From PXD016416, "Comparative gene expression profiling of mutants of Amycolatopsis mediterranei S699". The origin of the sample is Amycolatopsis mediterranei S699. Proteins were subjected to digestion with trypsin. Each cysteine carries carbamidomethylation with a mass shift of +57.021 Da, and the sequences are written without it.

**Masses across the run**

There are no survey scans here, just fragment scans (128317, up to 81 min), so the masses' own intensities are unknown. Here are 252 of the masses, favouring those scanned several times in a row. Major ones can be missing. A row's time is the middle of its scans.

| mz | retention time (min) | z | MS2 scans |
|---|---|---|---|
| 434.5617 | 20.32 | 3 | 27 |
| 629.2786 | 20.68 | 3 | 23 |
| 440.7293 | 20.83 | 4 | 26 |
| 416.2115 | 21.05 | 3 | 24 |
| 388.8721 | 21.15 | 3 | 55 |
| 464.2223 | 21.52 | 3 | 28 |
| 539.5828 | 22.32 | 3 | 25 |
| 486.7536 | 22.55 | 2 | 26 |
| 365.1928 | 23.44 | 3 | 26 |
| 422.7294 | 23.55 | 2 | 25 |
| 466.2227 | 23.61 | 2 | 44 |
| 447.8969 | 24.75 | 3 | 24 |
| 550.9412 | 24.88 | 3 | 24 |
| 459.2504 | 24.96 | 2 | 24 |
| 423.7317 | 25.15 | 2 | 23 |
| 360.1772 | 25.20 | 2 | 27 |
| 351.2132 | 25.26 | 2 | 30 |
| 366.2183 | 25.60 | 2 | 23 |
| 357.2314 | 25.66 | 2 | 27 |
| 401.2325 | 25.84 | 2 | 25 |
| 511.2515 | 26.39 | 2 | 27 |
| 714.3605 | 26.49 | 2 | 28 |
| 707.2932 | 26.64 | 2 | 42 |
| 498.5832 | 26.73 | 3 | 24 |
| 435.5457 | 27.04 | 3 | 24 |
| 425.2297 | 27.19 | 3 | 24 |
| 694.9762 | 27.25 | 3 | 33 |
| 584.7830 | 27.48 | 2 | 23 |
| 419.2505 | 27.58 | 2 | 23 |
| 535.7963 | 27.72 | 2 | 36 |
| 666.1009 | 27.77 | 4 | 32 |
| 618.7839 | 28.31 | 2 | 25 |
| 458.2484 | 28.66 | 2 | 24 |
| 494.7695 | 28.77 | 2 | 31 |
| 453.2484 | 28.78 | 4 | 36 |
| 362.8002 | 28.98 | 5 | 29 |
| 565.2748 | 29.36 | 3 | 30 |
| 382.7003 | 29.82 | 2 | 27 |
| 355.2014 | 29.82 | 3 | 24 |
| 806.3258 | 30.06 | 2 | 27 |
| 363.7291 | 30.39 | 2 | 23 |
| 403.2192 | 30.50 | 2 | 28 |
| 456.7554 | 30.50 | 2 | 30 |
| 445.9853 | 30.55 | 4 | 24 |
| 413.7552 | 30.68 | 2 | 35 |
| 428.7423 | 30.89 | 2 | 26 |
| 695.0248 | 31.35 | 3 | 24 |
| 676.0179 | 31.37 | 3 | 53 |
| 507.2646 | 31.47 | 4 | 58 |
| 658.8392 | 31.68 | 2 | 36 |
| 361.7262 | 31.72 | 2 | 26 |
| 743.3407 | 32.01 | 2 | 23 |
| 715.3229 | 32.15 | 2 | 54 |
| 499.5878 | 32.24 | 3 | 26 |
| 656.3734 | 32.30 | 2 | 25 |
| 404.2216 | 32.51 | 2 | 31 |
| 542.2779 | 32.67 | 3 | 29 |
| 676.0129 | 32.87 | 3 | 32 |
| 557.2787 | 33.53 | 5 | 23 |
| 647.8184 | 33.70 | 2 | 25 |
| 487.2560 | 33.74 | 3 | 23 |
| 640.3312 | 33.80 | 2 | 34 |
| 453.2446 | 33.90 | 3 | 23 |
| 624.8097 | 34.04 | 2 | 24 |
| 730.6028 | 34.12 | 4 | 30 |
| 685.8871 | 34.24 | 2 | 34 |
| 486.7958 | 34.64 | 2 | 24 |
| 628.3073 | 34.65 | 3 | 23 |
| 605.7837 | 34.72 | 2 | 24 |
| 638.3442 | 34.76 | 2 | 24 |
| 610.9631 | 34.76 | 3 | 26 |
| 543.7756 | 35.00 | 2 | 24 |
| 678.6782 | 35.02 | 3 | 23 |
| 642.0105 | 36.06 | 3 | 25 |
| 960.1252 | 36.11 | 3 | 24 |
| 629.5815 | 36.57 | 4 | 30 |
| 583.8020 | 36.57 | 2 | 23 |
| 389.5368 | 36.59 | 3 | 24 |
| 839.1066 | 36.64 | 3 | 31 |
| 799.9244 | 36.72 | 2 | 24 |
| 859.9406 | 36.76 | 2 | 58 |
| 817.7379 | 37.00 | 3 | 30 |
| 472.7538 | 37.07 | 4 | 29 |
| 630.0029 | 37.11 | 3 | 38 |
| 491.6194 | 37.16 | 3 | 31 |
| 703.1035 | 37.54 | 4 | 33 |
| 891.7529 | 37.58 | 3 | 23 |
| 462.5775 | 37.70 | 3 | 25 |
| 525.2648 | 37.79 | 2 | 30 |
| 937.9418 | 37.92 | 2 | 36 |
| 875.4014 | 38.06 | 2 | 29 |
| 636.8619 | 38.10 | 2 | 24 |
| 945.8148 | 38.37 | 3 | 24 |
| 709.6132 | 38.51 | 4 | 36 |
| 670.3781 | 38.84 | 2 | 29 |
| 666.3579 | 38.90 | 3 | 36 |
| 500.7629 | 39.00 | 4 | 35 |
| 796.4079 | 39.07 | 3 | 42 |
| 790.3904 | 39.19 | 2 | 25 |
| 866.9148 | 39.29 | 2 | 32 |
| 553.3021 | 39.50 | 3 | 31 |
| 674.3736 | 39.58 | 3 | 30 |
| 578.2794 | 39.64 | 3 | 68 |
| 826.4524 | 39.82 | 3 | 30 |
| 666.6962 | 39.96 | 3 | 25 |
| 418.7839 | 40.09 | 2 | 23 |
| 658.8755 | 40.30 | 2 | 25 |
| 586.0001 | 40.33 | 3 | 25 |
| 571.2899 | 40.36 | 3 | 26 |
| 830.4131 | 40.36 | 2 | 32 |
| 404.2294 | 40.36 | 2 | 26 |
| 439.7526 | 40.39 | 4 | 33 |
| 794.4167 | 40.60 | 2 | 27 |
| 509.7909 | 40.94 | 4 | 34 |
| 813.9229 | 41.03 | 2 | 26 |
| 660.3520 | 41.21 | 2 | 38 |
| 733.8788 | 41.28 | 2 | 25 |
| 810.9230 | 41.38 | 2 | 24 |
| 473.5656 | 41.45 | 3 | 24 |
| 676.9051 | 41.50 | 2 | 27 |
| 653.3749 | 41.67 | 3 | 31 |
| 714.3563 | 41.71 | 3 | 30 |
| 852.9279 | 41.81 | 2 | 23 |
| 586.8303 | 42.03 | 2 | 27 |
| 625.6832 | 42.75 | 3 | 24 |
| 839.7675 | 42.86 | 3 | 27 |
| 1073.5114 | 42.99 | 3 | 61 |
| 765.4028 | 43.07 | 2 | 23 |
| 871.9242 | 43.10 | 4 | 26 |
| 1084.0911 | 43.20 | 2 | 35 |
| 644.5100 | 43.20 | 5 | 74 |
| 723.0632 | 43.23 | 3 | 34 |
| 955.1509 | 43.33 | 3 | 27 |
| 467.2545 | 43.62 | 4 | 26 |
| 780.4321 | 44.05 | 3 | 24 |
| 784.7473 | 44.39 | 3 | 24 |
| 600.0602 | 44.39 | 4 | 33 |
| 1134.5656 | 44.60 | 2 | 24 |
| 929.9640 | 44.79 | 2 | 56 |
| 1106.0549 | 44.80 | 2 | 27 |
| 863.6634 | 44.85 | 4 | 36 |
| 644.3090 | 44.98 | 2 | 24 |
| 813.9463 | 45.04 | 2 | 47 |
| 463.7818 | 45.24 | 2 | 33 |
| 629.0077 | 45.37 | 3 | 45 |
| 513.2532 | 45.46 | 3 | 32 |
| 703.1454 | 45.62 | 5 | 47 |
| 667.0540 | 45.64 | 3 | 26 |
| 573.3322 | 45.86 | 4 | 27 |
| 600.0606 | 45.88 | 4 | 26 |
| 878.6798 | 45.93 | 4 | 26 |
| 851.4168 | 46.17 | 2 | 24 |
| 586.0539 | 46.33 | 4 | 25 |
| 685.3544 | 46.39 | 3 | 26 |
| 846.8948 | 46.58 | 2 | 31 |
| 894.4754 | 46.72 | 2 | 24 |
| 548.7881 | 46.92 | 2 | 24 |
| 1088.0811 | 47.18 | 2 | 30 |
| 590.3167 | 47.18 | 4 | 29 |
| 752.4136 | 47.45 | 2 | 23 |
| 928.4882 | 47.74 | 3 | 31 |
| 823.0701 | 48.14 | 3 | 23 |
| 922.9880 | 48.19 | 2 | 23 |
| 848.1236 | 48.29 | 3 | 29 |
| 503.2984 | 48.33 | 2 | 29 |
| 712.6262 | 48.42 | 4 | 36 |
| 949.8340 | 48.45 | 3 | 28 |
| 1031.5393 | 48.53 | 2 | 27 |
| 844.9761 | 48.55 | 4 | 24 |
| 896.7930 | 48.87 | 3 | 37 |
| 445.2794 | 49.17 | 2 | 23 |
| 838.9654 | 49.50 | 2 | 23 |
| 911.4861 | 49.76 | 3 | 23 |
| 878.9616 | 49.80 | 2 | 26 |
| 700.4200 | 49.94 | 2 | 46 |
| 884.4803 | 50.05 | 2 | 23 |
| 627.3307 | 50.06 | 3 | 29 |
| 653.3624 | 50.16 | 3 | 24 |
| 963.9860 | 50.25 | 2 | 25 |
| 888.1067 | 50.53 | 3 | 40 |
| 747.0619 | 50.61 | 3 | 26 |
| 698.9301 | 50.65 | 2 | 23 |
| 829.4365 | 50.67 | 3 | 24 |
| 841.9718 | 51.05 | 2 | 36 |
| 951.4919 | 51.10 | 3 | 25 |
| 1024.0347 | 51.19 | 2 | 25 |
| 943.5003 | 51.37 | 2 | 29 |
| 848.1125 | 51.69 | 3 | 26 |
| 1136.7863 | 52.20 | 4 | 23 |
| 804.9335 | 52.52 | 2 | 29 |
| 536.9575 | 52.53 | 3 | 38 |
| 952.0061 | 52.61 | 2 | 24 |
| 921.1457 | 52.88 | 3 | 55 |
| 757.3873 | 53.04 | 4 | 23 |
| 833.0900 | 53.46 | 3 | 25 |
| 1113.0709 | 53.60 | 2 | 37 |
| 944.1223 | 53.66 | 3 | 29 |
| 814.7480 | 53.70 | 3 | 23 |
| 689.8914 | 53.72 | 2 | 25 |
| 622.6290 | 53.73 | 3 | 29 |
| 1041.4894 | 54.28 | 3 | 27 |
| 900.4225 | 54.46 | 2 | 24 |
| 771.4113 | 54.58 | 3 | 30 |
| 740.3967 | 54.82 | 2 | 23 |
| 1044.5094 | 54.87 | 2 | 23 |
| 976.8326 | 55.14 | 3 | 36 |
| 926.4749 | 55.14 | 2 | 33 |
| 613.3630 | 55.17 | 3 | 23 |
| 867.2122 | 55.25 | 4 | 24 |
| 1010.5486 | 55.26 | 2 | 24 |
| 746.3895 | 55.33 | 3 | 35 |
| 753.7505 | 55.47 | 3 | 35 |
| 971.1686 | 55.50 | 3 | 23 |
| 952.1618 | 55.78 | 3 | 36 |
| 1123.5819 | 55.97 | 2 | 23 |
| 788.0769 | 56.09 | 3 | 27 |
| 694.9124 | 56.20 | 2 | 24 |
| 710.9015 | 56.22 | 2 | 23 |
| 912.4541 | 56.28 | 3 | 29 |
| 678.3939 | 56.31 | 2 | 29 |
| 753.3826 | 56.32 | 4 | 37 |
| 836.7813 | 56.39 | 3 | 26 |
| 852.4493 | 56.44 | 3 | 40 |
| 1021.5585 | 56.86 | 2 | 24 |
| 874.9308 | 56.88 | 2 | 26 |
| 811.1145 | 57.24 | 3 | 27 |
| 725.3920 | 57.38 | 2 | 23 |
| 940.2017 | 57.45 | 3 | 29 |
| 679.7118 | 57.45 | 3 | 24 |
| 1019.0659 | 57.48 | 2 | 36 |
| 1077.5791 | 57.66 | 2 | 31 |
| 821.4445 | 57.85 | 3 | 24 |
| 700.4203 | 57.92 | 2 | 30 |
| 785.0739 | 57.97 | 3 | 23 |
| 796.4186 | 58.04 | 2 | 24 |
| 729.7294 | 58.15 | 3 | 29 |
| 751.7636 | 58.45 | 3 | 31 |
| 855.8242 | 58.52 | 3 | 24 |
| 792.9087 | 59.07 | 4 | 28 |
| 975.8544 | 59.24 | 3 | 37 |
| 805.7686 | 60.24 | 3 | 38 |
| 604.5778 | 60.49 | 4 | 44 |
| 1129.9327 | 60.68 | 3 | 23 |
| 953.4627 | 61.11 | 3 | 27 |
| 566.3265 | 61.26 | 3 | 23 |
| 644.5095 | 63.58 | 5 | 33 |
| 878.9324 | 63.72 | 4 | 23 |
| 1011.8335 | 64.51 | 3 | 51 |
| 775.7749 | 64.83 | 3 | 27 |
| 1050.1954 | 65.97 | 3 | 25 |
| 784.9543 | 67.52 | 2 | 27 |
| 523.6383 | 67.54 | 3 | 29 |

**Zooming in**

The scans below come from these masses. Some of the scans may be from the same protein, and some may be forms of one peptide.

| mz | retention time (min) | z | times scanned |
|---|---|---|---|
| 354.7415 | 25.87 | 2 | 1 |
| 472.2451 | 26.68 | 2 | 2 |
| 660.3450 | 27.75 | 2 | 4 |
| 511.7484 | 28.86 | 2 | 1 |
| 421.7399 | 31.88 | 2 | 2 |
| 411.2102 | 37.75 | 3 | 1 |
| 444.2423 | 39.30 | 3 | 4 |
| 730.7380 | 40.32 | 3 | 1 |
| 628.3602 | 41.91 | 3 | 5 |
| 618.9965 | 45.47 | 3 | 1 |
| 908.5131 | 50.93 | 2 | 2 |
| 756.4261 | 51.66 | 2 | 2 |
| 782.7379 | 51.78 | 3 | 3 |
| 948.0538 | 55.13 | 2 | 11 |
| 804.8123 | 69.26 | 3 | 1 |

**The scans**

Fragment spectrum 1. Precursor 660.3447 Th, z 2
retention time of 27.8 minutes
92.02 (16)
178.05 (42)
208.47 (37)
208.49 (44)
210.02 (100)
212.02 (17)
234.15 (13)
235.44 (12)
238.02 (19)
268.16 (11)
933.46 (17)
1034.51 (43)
Matched peaks: 234.15: y2, 933.46: y9, 1034.51: y10, 268.16: b3-H2O
Best match: ATLTNDTQAAVSK, 90%
Source protein: Iron-sulfur cluster carrier protein (RAM_05445, A0A9R0U6G4)

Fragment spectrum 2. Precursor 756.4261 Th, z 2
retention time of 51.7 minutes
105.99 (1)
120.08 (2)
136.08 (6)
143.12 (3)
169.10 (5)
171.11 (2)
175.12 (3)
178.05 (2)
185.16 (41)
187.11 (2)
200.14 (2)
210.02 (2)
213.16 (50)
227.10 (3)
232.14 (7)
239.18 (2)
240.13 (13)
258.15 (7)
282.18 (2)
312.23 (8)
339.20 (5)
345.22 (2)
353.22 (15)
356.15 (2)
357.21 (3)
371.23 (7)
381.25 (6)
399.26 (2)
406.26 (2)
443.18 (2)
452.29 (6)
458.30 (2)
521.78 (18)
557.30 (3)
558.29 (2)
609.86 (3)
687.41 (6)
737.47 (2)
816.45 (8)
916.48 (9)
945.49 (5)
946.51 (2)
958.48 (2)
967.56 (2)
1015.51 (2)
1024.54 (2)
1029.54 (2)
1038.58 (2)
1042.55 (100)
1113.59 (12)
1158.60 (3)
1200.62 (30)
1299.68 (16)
Matched peaks: 175.12: y1, 232.14: y2, 345.22: y3, 458.30: y4, 687.41: y7, 816.45: y8, 945.49: y9, 1042.55: y10, 521.78: y10 2+, 1113.59: y11, 557.30: y11 2+, 1200.62: y12, 1299.68: y13, 213.16: b2, 312.23: b3, 399.26: b4, 1024.54: y10-H2O, 381.25: b4-H2O, 452.29: b5-H2O, 185.16: a2, 143.12: int(LG-CO), 169.10: int(AP), 171.11: int(LG), 187.11: int(VS), 227.10: int(PE), 240.13: int(VSA-H2O), 258.15: int(VSA), 356.15: int(PEE), 371.23: int(IVSA)
Best match: VIVSAPEESAALLGR, 99%
Source protein: Methyltransferase type 11 (RAM_44820, A0A9R0P6X0)

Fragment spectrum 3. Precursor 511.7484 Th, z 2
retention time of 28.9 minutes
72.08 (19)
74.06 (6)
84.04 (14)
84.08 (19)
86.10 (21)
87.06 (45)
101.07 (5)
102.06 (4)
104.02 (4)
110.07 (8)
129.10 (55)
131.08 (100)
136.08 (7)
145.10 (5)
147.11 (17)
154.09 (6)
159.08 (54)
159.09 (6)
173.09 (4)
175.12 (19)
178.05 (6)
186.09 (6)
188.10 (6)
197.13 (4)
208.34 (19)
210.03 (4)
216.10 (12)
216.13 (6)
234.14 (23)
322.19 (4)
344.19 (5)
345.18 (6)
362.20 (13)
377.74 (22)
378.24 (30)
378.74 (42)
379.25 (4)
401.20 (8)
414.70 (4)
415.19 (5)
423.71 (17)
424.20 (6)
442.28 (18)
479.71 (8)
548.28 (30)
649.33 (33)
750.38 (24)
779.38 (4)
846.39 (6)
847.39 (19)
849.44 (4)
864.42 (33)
Matched peaks: 147.11: y1, 234.14: y2, 362.20: y3, 548.28: y4, 649.33: y5, 750.38: y6, 864.42: y7, 159.08: b2, 129.10: y1-H2O, 216.13: y2-H2O, 344.19: y3-H2O, 345.18: y3-NH3, 847.39: y7-NH3, 423.71: y7-H2O 2+, 424.20: y7-NH3 2+, 131.08: a2, 186.09: int(AN), 188.10: int(NT-CO), 216.10: int(NT), 74.06: immonium T, 84.04: immonium Q-NH3, 84.08: immonium K-NH3, 87.06: immonium N, 101.07: immonium Q, 159.09: immonium W
Best match: SANTTWQSK, 99%
Source protein: Uncharacterized protein (RAM_18105, A0A9R0NWT9)

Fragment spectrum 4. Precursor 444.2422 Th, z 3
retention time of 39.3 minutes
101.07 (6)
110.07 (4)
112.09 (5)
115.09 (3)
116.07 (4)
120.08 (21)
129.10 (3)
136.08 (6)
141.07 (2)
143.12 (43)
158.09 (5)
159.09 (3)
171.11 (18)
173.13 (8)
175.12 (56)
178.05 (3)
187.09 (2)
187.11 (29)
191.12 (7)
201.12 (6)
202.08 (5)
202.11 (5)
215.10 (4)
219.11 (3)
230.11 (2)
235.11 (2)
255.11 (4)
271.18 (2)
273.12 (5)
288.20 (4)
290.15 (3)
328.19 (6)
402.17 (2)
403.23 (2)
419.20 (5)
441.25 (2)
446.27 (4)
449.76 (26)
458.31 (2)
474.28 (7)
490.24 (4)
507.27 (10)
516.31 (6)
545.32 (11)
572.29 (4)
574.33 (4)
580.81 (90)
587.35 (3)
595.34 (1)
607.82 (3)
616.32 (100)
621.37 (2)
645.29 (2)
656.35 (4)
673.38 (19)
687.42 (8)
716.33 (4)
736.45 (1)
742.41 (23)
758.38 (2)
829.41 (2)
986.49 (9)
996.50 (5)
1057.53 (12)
Matched peaks: 175.12: y1, 290.15: y2, 403.23: y3, 516.31: y4, 742.41: y6, 449.76: y7 2+, 507.27: y8 2+, 580.81: y9 2+, 616.32: y10 2+, 171.11: b2, 158.09: y1-NH3, 273.12: y2-NH3, 441.25: y7-NH3 2+, 996.50: y8-NH3, 572.29: y9-NH3 2+, 607.82: y10-NH3 2+, 143.12: a2, 191.12: int(AF-CO), 219.11: int(AF), 419.20: int(FDR), 490.24: int(AFDR), 112.09: immonium R-NH3, 120.08: immonium F
Best match: VAFDRPELLDR, 99%
Source protein: Phosphoenolpyruvate-protein phosphotransferase (RAM_22930, A0A9R0NYL7)

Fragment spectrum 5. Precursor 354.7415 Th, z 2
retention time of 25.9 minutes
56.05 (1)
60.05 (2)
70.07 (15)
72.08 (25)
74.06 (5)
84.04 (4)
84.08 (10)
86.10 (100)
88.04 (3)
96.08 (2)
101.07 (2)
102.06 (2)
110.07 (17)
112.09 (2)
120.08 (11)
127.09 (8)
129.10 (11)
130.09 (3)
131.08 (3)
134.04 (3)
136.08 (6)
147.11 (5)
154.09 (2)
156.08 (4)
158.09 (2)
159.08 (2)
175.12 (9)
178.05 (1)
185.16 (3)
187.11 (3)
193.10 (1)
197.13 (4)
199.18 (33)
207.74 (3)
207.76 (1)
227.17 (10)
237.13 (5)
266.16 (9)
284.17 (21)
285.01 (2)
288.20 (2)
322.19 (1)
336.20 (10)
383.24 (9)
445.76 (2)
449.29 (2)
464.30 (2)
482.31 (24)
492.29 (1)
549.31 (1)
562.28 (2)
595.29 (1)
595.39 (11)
Matched peaks: none made
Best match: not identified

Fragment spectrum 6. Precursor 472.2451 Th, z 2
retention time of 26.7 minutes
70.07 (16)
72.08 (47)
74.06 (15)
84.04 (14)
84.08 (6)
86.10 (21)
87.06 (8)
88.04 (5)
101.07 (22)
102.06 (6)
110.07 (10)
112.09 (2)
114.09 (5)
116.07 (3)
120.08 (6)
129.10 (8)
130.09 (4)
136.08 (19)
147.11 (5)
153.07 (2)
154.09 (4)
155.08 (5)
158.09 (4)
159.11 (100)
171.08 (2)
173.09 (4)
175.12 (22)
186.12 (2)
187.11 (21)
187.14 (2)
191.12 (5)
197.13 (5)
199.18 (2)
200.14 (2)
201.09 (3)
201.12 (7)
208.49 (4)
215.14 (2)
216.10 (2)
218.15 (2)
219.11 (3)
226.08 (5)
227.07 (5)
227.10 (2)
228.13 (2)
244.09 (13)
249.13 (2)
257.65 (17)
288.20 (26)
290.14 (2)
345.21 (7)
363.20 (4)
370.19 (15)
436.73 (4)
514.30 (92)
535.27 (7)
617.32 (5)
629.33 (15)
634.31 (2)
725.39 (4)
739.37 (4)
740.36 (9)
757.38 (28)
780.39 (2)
Matched peaks: 175.12: y1, 288.20: y2, 514.30: y4, 257.65: y4 2+, 629.33: y5, 757.38: y6, 187.11: b2, 158.09: y1-NH3, 739.37: y6-H2O, 740.36: y6-NH3, 370.19: y6-H2O 2+, 159.11: a2, 200.14: int(VQ-CO), 216.10: int(QD-CO), 227.10: int(PE), 228.13: int(VQ), 244.09: int(QD), 70.07: immonium P, 72.08: immonium V, 84.04: immonium E-H2O, 86.10: immonium L/I, 88.04: immonium D, 101.07: immonium Q, 102.06: immonium E, 112.09: immonium R-NH3
Best match: SVQDPEIR, 99%
Source protein: Iron-sulfur cluster carrier protein (RAM_05445, A0A9R0U6G4)

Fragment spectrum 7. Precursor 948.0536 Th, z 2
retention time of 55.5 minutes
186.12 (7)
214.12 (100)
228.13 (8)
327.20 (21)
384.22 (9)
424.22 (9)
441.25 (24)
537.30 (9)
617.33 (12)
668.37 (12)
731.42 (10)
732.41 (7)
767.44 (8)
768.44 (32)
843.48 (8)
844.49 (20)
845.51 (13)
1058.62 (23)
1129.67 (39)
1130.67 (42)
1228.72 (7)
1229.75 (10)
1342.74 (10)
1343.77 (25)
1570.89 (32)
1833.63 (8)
Matched peaks: 1130.67: y9, 668.37: b7
Best match: ARALQGAPLPELLRAYR, 60%; else another sequence or form, 40%
Source protein: PucR family transcriptional regulator (RAM_15225, A0A9R0U8E1), if the peptide is right

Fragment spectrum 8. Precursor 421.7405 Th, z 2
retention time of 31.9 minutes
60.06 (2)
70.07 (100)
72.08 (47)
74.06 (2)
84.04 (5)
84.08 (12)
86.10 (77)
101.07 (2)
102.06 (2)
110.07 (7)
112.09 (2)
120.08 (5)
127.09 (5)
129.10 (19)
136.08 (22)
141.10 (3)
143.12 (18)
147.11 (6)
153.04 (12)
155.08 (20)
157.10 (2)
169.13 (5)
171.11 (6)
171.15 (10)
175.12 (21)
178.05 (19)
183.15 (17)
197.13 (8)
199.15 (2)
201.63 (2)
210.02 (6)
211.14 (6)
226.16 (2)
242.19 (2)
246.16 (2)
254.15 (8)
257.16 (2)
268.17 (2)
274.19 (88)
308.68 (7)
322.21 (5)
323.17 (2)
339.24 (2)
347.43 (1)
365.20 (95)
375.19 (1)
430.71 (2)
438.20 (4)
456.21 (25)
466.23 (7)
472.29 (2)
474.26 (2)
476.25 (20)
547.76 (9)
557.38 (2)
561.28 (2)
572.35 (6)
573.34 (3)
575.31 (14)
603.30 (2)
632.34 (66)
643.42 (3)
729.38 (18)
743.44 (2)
Matched peaks: 175.12: y1, 274.19: y2, 476.25: y4, 575.31: y5, 632.34: y6, 729.38: y7, 365.20: y7 2+, 211.14: b2, 268.17: b3, 257.16: y2-NH3, 183.15: a2, 127.09: int(PG-CO), 129.10: int(GV-CO), 155.08: int(PG), 157.10: int(GV), 254.15: int(PGV), 456.21: int(PGVSD), 70.07: immonium P, 72.08: immonium V, 86.10: immonium L/I, 112.09: immonium R-NH3
Best match: LPGVSDVR, 99%
Source protein: Iron-sulfur cluster carrier protein (RAM_05445, A0A9R0U6G4)

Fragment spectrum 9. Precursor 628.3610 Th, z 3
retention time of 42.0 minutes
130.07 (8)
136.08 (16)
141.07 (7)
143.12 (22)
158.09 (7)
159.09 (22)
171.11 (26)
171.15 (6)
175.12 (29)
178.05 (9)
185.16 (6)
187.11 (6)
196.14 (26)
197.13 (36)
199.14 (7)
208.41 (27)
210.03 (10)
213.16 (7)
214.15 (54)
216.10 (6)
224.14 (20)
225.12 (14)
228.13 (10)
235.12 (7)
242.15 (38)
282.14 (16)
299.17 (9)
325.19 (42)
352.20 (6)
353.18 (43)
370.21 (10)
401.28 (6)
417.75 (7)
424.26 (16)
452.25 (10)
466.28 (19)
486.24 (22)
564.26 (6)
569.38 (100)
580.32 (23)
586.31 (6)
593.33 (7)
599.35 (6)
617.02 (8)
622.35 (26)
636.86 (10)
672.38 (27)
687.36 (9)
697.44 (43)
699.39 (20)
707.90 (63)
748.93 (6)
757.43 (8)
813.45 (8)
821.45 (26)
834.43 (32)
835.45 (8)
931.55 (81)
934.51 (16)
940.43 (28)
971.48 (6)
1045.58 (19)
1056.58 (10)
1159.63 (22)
Matched peaks: 175.12: y1, 569.38: y5, 417.75: y7 2+, 931.55: y8, 466.28: y8 2+, 1045.58: y9, 1159.63: y10, 580.32: y10 2+, 636.86: y11 2+, 672.38: y12 2+, 707.90: y13 2+, 757.43: y14 2+, 242.15: b2, 299.17: b3, 370.21: b4, 158.09: y1-NH3, 699.39: y13-NH3 2+, 224.14: b2-H2O, 225.12: b2-NH3, 282.14: b3-NH3, 352.20: b4-H2O, 353.18: b4-NH3, 452.25: b5-NH3, 593.33: b7-H2O, 934.51: b10-H2O, 214.15: a2, 622.35: prec-H2O 3+, 143.12: int(LG-CO), 171.11: int(LG), 228.13: int(LN), 235.12: int(PH)
Best match: QLGAVAALNNPHQPALLR, 99%
Source protein: Phosphoenolpyruvate-protein phosphotransferase (RAM_22930, A0A9R0NYL7)

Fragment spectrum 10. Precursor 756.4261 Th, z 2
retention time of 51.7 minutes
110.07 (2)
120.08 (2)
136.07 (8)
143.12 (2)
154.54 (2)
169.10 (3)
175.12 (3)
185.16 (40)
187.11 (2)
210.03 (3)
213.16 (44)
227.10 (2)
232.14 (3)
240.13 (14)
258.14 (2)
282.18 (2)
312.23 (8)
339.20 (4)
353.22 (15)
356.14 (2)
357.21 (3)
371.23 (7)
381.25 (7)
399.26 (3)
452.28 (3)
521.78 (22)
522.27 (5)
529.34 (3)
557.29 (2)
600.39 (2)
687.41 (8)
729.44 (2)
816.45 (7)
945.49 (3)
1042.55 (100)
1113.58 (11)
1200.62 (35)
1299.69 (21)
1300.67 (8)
The same precursor as scan 2 and at about the same time. The peaks in common include scan 2's y8, y9, y10, y10 2+, y11, y11 2+, y12 and y13.
Matched peaks: 175.12: y1, 232.14: y2, 529.34: y5, 600.39: y6, 687.41: y7, 816.45: y8, 945.49: y9, 1042.55: y10, 521.78: y10 2+, 1113.58: y11, 557.29: y11 2+, 1200.62: y12, 1299.69: y13, 213.16: b2, 312.23: b3, 399.26: b4, 381.25: b4-H2O, 452.28: b5-H2O, 185.16: a2, 169.10: int(AP), 187.11: int(VS), 227.10: int(PE), 240.13: int(VSA-H2O), 258.14: int(VSA), 356.14: int(PEE), 371.23: int(IVSA)
Best match: VIVSAPEESAALLGR, 99%
Source protein: Methyltransferase type 11 (RAM_44820, A0A9R0P6X0)

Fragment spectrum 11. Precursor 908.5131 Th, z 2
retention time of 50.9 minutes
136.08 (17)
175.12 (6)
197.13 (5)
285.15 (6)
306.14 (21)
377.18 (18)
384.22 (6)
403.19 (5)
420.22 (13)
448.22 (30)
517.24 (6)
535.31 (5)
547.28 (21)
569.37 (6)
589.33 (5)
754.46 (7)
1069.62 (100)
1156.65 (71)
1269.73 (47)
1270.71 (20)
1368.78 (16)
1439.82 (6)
Matched peaks: 175.12: y1, 569.37: y5, 754.46: y7, 1069.62: y10, 535.31: y10 2+, 1156.65: y11, 1269.73: y12, 1368.78: y13, 1439.82: y14, 306.14: b3, 377.18: b4, 448.22: b5, 547.28: b6, 420.22: a5, 197.13: int(PV), 403.19: int(SPFA), 136.08: immonium Y
Best match: AAYAAVLSPFAGQPVVVR, 99%
Source protein: Phosphoenolpyruvate-protein phosphotransferase (RAM_22930, A0A9R0NYL7)

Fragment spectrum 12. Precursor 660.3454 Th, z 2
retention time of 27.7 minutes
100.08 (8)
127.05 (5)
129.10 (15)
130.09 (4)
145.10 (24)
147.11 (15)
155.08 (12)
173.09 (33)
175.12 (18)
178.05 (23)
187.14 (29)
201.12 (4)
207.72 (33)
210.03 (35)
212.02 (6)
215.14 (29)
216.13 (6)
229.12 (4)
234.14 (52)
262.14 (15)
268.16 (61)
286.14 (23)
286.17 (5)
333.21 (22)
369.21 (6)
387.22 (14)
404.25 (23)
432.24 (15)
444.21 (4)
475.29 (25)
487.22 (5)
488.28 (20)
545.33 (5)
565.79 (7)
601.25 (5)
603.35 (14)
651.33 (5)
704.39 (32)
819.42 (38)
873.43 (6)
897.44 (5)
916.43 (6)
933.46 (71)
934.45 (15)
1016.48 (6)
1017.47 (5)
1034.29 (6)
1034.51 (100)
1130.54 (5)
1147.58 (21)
Same precursor as scan 1 and at about the same time. The peaks in common include scan 1's y2, y9 and y10.
Matched peaks: 147.11: y1, 234.14: y2, 333.21: y3, 404.25: y4, 475.29: y5, 603.35: y6, 704.39: y7, 819.42: y8, 933.46: y9, 1034.51: y10, 1147.58: y11, 173.09: b2, 286.17: b3, 387.22: b4, 916.43: b9, 129.10: y1-H2O, 130.09: y1-NH3, 216.13: y2-H2O, 1017.47: y10-NH3, 565.79: y11-NH3 2+, 155.08: b2-H2O, 268.16: b3-H2O, 369.21: b4-H2O, 145.10: a2, 651.33: prec-H2O 2+, 187.14: int(TL-CO), 215.14: int(TL), 444.21: int(LTND)
Best match: ATLTNDTQAAVSK, 99%
Source protein: Iron-sulfur cluster carrier protein (RAM_05445, A0A9R0U6G4)

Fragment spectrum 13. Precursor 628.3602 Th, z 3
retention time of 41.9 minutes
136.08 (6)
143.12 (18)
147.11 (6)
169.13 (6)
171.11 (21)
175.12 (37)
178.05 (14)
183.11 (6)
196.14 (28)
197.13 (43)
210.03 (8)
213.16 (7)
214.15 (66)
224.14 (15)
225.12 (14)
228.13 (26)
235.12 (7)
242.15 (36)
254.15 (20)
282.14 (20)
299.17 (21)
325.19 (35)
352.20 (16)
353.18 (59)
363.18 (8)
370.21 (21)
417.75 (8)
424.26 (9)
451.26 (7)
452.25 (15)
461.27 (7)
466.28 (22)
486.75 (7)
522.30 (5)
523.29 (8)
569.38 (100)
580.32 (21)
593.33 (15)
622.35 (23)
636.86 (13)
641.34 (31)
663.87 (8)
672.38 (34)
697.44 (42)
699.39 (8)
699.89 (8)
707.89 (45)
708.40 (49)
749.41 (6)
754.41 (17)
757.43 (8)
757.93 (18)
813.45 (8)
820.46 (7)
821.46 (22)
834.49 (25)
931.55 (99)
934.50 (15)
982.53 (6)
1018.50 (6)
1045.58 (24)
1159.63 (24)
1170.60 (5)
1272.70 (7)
The same precursor as scan 9 and at about the same time. Recurring here: that scan's y8 2+, y9, y10, y10 2+, y11 2+, y12 2+, y13 2+ and y14 2+.
Matched peaks: 175.12: y1, 569.38: y5, 697.44: y6, 834.49: y7, 417.75: y7 2+, 931.55: y8, 466.28: y8 2+, 1045.58: y9, 1159.63: y10, 580.32: y10 2+, 1272.70: y11, 636.86: y11 2+, 672.38: y12 2+, 707.89: y13 2+, 757.43: y14 2+, 821.46: y16 2+, 242.15: b2, 299.17: b3, 370.21: b4, 663.87: y12-NH3 2+, 699.39: y13-NH3 2+, 224.14: b2-H2O, 225.12: b2-NH3, 282.14: b3-NH3, 352.20: b4-H2O, 353.18: b4-NH3, 451.26: b5-H2O, 452.25: b5-NH3, 522.30: b6-H2O, 820.46: b9-H2O, 934.50: b10-H2O, 214.15: a2, 622.35: prec-H2O 3+, 143.12: int(LG-CO), 171.11: int(LG), 228.13: int(LN), 235.12: int(PH), 363.18: int(PHQ), 708.40: y13 2+ 13C
Best match: QLGAVAALNNPHQPALLR, 99%
Source protein: Phosphoenolpyruvate-protein phosphotransferase (RAM_22930, A0A9R0NYL7)

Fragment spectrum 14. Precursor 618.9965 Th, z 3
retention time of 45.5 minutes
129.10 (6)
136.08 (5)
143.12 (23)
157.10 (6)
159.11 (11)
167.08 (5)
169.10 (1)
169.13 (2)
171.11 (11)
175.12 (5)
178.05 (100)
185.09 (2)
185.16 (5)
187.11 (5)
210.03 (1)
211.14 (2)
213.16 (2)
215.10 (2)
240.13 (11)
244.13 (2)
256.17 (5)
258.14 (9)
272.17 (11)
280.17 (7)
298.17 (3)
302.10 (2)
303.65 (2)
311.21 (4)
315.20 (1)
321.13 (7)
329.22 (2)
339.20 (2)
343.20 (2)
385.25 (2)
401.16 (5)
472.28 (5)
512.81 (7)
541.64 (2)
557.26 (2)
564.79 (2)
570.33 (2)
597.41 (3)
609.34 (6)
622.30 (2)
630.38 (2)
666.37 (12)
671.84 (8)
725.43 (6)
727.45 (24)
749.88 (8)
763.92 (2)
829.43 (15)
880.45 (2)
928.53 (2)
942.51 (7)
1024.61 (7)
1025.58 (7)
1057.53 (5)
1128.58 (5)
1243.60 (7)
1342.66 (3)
Matched peaks: 175.12: y1, 272.17: y2, 385.25: y3, 472.28: y4, 609.34: y5, 666.37: y6, 829.43: y7, 942.51: y8, 1057.53: y9, 1128.58: y10, 564.79: y10 2+, 1243.60: y11, 622.30: y11 2+, 1342.66: y12, 671.84: y12 2+, 749.88: y14 2+, 171.11: b2, 258.14: b3, 240.13: b3-H2O, 339.20: b4-H2O, 143.12: a2, 244.13: int(SVG), 256.17: int(VGV), 280.17: int(SIP-H2O), 298.17: int(SIP), 302.10: int(DAD), 343.20: int(SVGV), 401.16: int(VDAD), 136.08: immonium Y
Best match: GLSVGVVDADIYGHSIPR, 99%
Source protein: Iron-sulfur cluster carrier protein (RAM_05445, A0A9R0U6G4)

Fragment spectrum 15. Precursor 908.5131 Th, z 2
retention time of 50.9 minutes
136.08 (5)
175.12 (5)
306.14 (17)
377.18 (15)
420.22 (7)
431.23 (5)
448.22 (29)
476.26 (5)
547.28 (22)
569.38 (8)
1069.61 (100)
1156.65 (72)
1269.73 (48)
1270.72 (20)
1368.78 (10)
The same precursor as scan 11 and at about the same time. The peaks in common include scan 11's b5, b6, y1, y5, y10, y11, y12 and y13.
Matched peaks: 175.12: y1, 569.38: y5, 1069.61: y10, 1156.65: y11, 1269.73: y12, 1368.78: y13, 306.14: b3, 377.18: b4, 448.22: b5, 547.28: b6, 420.22: a5, 136.08: immonium Y
Best match: AAYAAVLSPFAGQPVVVR, 90%
Source protein: Phosphoenolpyruvate-protein phosphotransferase (RAM_22930, A0A9R0NYL7)

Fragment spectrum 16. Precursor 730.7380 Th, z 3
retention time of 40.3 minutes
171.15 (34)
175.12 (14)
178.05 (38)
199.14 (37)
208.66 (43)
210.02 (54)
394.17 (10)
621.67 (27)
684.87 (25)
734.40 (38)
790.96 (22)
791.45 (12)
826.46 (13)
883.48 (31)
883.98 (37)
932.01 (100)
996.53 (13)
Matched peaks: 175.12: y1, 684.87: y13 2+, 734.40: y14 2+, 826.46: y16 2+, 883.48: y18 2+, 932.01: y19 2+, 621.67: y19 3+, 996.53: y20 2+, 199.14: b2, 171.15: a2, 883.98: y18 2+ 13C
Best match: VVEPGGALVAQAGIRPGTVQDR, 90%
Source protein: NADH-quinone oxidoreductase subunit N (nuoN, A0A9R0NR09)

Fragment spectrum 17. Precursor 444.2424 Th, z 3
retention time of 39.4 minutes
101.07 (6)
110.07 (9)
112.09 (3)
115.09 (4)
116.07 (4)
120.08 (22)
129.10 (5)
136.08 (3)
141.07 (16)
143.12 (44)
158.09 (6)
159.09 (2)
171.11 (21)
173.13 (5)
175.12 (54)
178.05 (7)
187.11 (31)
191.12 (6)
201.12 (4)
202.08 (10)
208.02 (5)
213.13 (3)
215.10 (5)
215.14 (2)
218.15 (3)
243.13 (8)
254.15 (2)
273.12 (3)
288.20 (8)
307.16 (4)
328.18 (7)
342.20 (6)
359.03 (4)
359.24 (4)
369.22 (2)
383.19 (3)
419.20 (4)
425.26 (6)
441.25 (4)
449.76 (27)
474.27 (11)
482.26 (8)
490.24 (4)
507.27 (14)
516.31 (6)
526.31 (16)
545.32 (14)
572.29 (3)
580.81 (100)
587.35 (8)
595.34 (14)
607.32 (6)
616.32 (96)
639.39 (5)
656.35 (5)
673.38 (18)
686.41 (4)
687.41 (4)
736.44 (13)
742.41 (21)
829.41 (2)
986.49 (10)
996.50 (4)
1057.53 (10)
Same precursor as scan 4 and at about the same time. Recurring here: scan 4's b2, y1, y4, y6, y7 2+, y8 2+, y9 2+ and y10 2+.
Matched peaks: 175.12: y1, 516.31: y4, 742.41: y6, 449.76: y7 2+, 507.27: y8 2+, 580.81: y9 2+, 616.32: y10 2+, 171.11: b2, 158.09: y1-NH3, 273.12: y2-NH3, 441.25: y7-NH3 2+, 607.32: y10-H2O 2+, 143.12: a2, 215.14: int(EL-CO), 243.13: int(EL), 342.20: int(LLD), 419.20: int(FDR), 490.24: int(AFDR), 112.09: immonium R-NH3, 120.08: immonium F
Best match: VAFDRPELLDR, 99%
Source protein: Phosphoenolpyruvate-protein phosphotransferase (RAM_22930, A0A9R0NYL7)

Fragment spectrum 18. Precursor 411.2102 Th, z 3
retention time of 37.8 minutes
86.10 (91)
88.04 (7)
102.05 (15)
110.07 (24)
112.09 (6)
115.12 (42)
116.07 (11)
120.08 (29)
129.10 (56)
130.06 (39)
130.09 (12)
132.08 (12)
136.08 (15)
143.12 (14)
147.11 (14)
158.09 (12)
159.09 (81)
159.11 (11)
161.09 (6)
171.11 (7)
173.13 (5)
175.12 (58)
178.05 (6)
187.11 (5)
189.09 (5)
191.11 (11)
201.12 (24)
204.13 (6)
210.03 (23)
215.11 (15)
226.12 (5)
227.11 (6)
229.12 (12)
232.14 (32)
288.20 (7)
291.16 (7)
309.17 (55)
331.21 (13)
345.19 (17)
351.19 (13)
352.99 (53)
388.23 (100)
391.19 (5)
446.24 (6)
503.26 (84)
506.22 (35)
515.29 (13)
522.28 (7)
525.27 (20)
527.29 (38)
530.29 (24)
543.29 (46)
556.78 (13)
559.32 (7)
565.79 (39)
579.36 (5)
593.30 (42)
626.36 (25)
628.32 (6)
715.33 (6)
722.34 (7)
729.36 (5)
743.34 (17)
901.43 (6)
Matched peaks: 175.12: y1, 232.14: y2, 331.21: y3, 388.23: y4, 503.26: y5, 522.28: y9 2+, 565.79: y10 2+, 189.09: b2, 345.19: b3, 543.29: b5, 729.36: b6, 158.09: y1-NH3, 215.11: y2-NH3, 556.78: y10-H2O 2+, 525.27: b5-H2O, 161.09: a2, 88.04: immonium D, 112.09: immonium R-NH3, 159.09: immonium W
Best match: TSRPTWDGVGR, 99%
Source protein: Phosphoenolpyruvate-protein phosphotransferase (RAM_22930, A0A9R0NYL7)
Probable second peptide in the scan: GVRVDVVDTDR (3+, m/z 410.89): 391.19: y3, 506.22: y4, 527.29: b5, 626.36: b6

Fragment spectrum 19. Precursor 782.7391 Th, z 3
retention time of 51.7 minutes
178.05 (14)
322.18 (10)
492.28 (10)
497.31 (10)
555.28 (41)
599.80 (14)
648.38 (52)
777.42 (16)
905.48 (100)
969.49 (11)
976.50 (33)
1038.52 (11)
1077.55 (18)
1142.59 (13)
Matched peaks: 322.18: y2, 492.28: y4, 648.38: y6, 777.42: y7, 905.48: y9, 976.50: y10, 1077.55: y11, 497.31: b5, 969.49: b11, 1038.52: b12-H2O
Best match: LLGNVGSAADASAAATAGAEGVGLFR, 90%
Source protein: Phosphoenolpyruvate-protein phosphotransferase (RAM_22930, A0A9R0NYL7)

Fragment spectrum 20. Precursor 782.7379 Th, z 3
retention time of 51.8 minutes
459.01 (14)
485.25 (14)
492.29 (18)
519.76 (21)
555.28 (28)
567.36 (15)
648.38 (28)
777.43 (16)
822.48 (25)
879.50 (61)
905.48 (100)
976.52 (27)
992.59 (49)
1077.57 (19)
Same precursor as scan 19 and at about the same time. Shared peaks include that scan's y4, y6, y7, y9, y10 and y11.
Matched peaks: 492.29: y4, 648.38: y6, 777.43: y7, 905.48: y9, 976.52: y10, 1077.57: y11
Best match: LLGNVGSAADASAAATAGAEGVGLFR, 60%; else another sequence or form, 40%
Source protein: Phosphoenolpyruvate-protein phosphotransferase (RAM_22930, A0A9R0NYL7), if the peptide is right

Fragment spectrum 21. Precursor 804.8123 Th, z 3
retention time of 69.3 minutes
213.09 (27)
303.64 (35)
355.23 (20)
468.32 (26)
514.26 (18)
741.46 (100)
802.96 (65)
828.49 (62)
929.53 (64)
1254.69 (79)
Matched peaks: 741.46: y7, 828.49: y8, 929.53: y9, 1254.69: y12, 802.96: y16 2+, 355.23: b4, 468.32: b5, 213.09: int(PD)
Best match: IVAALLGVAPPGVPDLTSPSVLVAR, 90%
Source protein: Phosphoenolpyruvate-protein phosphotransferase (RAM_22930, A0A9R0NYL7)

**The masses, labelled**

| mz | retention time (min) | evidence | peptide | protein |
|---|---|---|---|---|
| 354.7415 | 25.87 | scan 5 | unassigned | - |
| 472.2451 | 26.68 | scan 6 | SVQDPEIR | Iron-sulfur cluster carrier protein (A0A9R0U6G4) |
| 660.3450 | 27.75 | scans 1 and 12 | ATLTNDTQAAVSK | Iron-sulfur cluster carrier protein (A0A9R0U6G4) |
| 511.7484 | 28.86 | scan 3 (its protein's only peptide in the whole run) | SANTTWQSK | Uncharacterized protein (A0A9R0NWT9) (rests on one peptide) |
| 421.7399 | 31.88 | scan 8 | LPGVSDVR | Iron-sulfur cluster carrier protein (A0A9R0U6G4) |
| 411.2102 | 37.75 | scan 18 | TSRPTWDGVGR | Phosphoenolpyruvate-protein phosphotransferase (A0A9R0NYL7) |
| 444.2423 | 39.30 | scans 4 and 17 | VAFDRPELLDR | Phosphoenolpyruvate-protein phosphotransferase (A0A9R0NYL7) |
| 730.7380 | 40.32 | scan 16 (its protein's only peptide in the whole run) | VVEPGGALVAQAGIRPGTVQDR | nuoN (rests on one peptide) |
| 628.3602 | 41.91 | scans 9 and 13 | QLGAVAALNNPHQPALLR | Phosphoenolpyruvate-protein phosphotransferase (A0A9R0NYL7) |
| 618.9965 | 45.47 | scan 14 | GLSVGVVDADIYGHSIPR | Iron-sulfur cluster carrier protein (A0A9R0U6G4) |
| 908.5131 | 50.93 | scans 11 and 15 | AAYAAVLSPFAGQPVVVR | Phosphoenolpyruvate-protein phosphotransferase (A0A9R0NYL7) |
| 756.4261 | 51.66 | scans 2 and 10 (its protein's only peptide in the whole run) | VIVSAPEESAALLGR | Methyltransferase type 11 (A0A9R0P6X0) (rests on one peptide) |
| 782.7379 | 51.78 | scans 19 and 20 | LLGNVGSAADASAAATAGAEGVGLFR | Phosphoenolpyruvate-protein phosphotransferase (A0A9R0NYL7) |
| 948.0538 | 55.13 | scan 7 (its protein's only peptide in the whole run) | ARALQGAPLPELLRAYR (uncertain) | PucR family transcriptional regulator (A0A9R0U8E1), if the peptide is right (rests on one peptide) |
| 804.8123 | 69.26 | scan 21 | IVAALLGVAPPGVPDLTSPSVLVAR | Phosphoenolpyruvate-protein phosphotransferase (A0A9R0NYL7) |

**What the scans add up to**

- Scans 1, 6, 8, 12 and 14: 4 peptides of Iron-sulfur cluster carrier protein (RAM_05445, A0A9R0U6G4). These scans cover residues 22-29, 64-84 and 149-166 of its 384 residues.
- Scans 4, 9, 11, 13, 15, 17, 18, 19 and 21: 6 peptides of Phosphoenolpyruvate-protein phosphotransferase (RAM_22930, A0A9R0NYL7). These scans cover residues 132-156, 233-243, 252-277, 296-313, 343-353 and 437-454 of its 522 residues. Scan 20 may belong here too.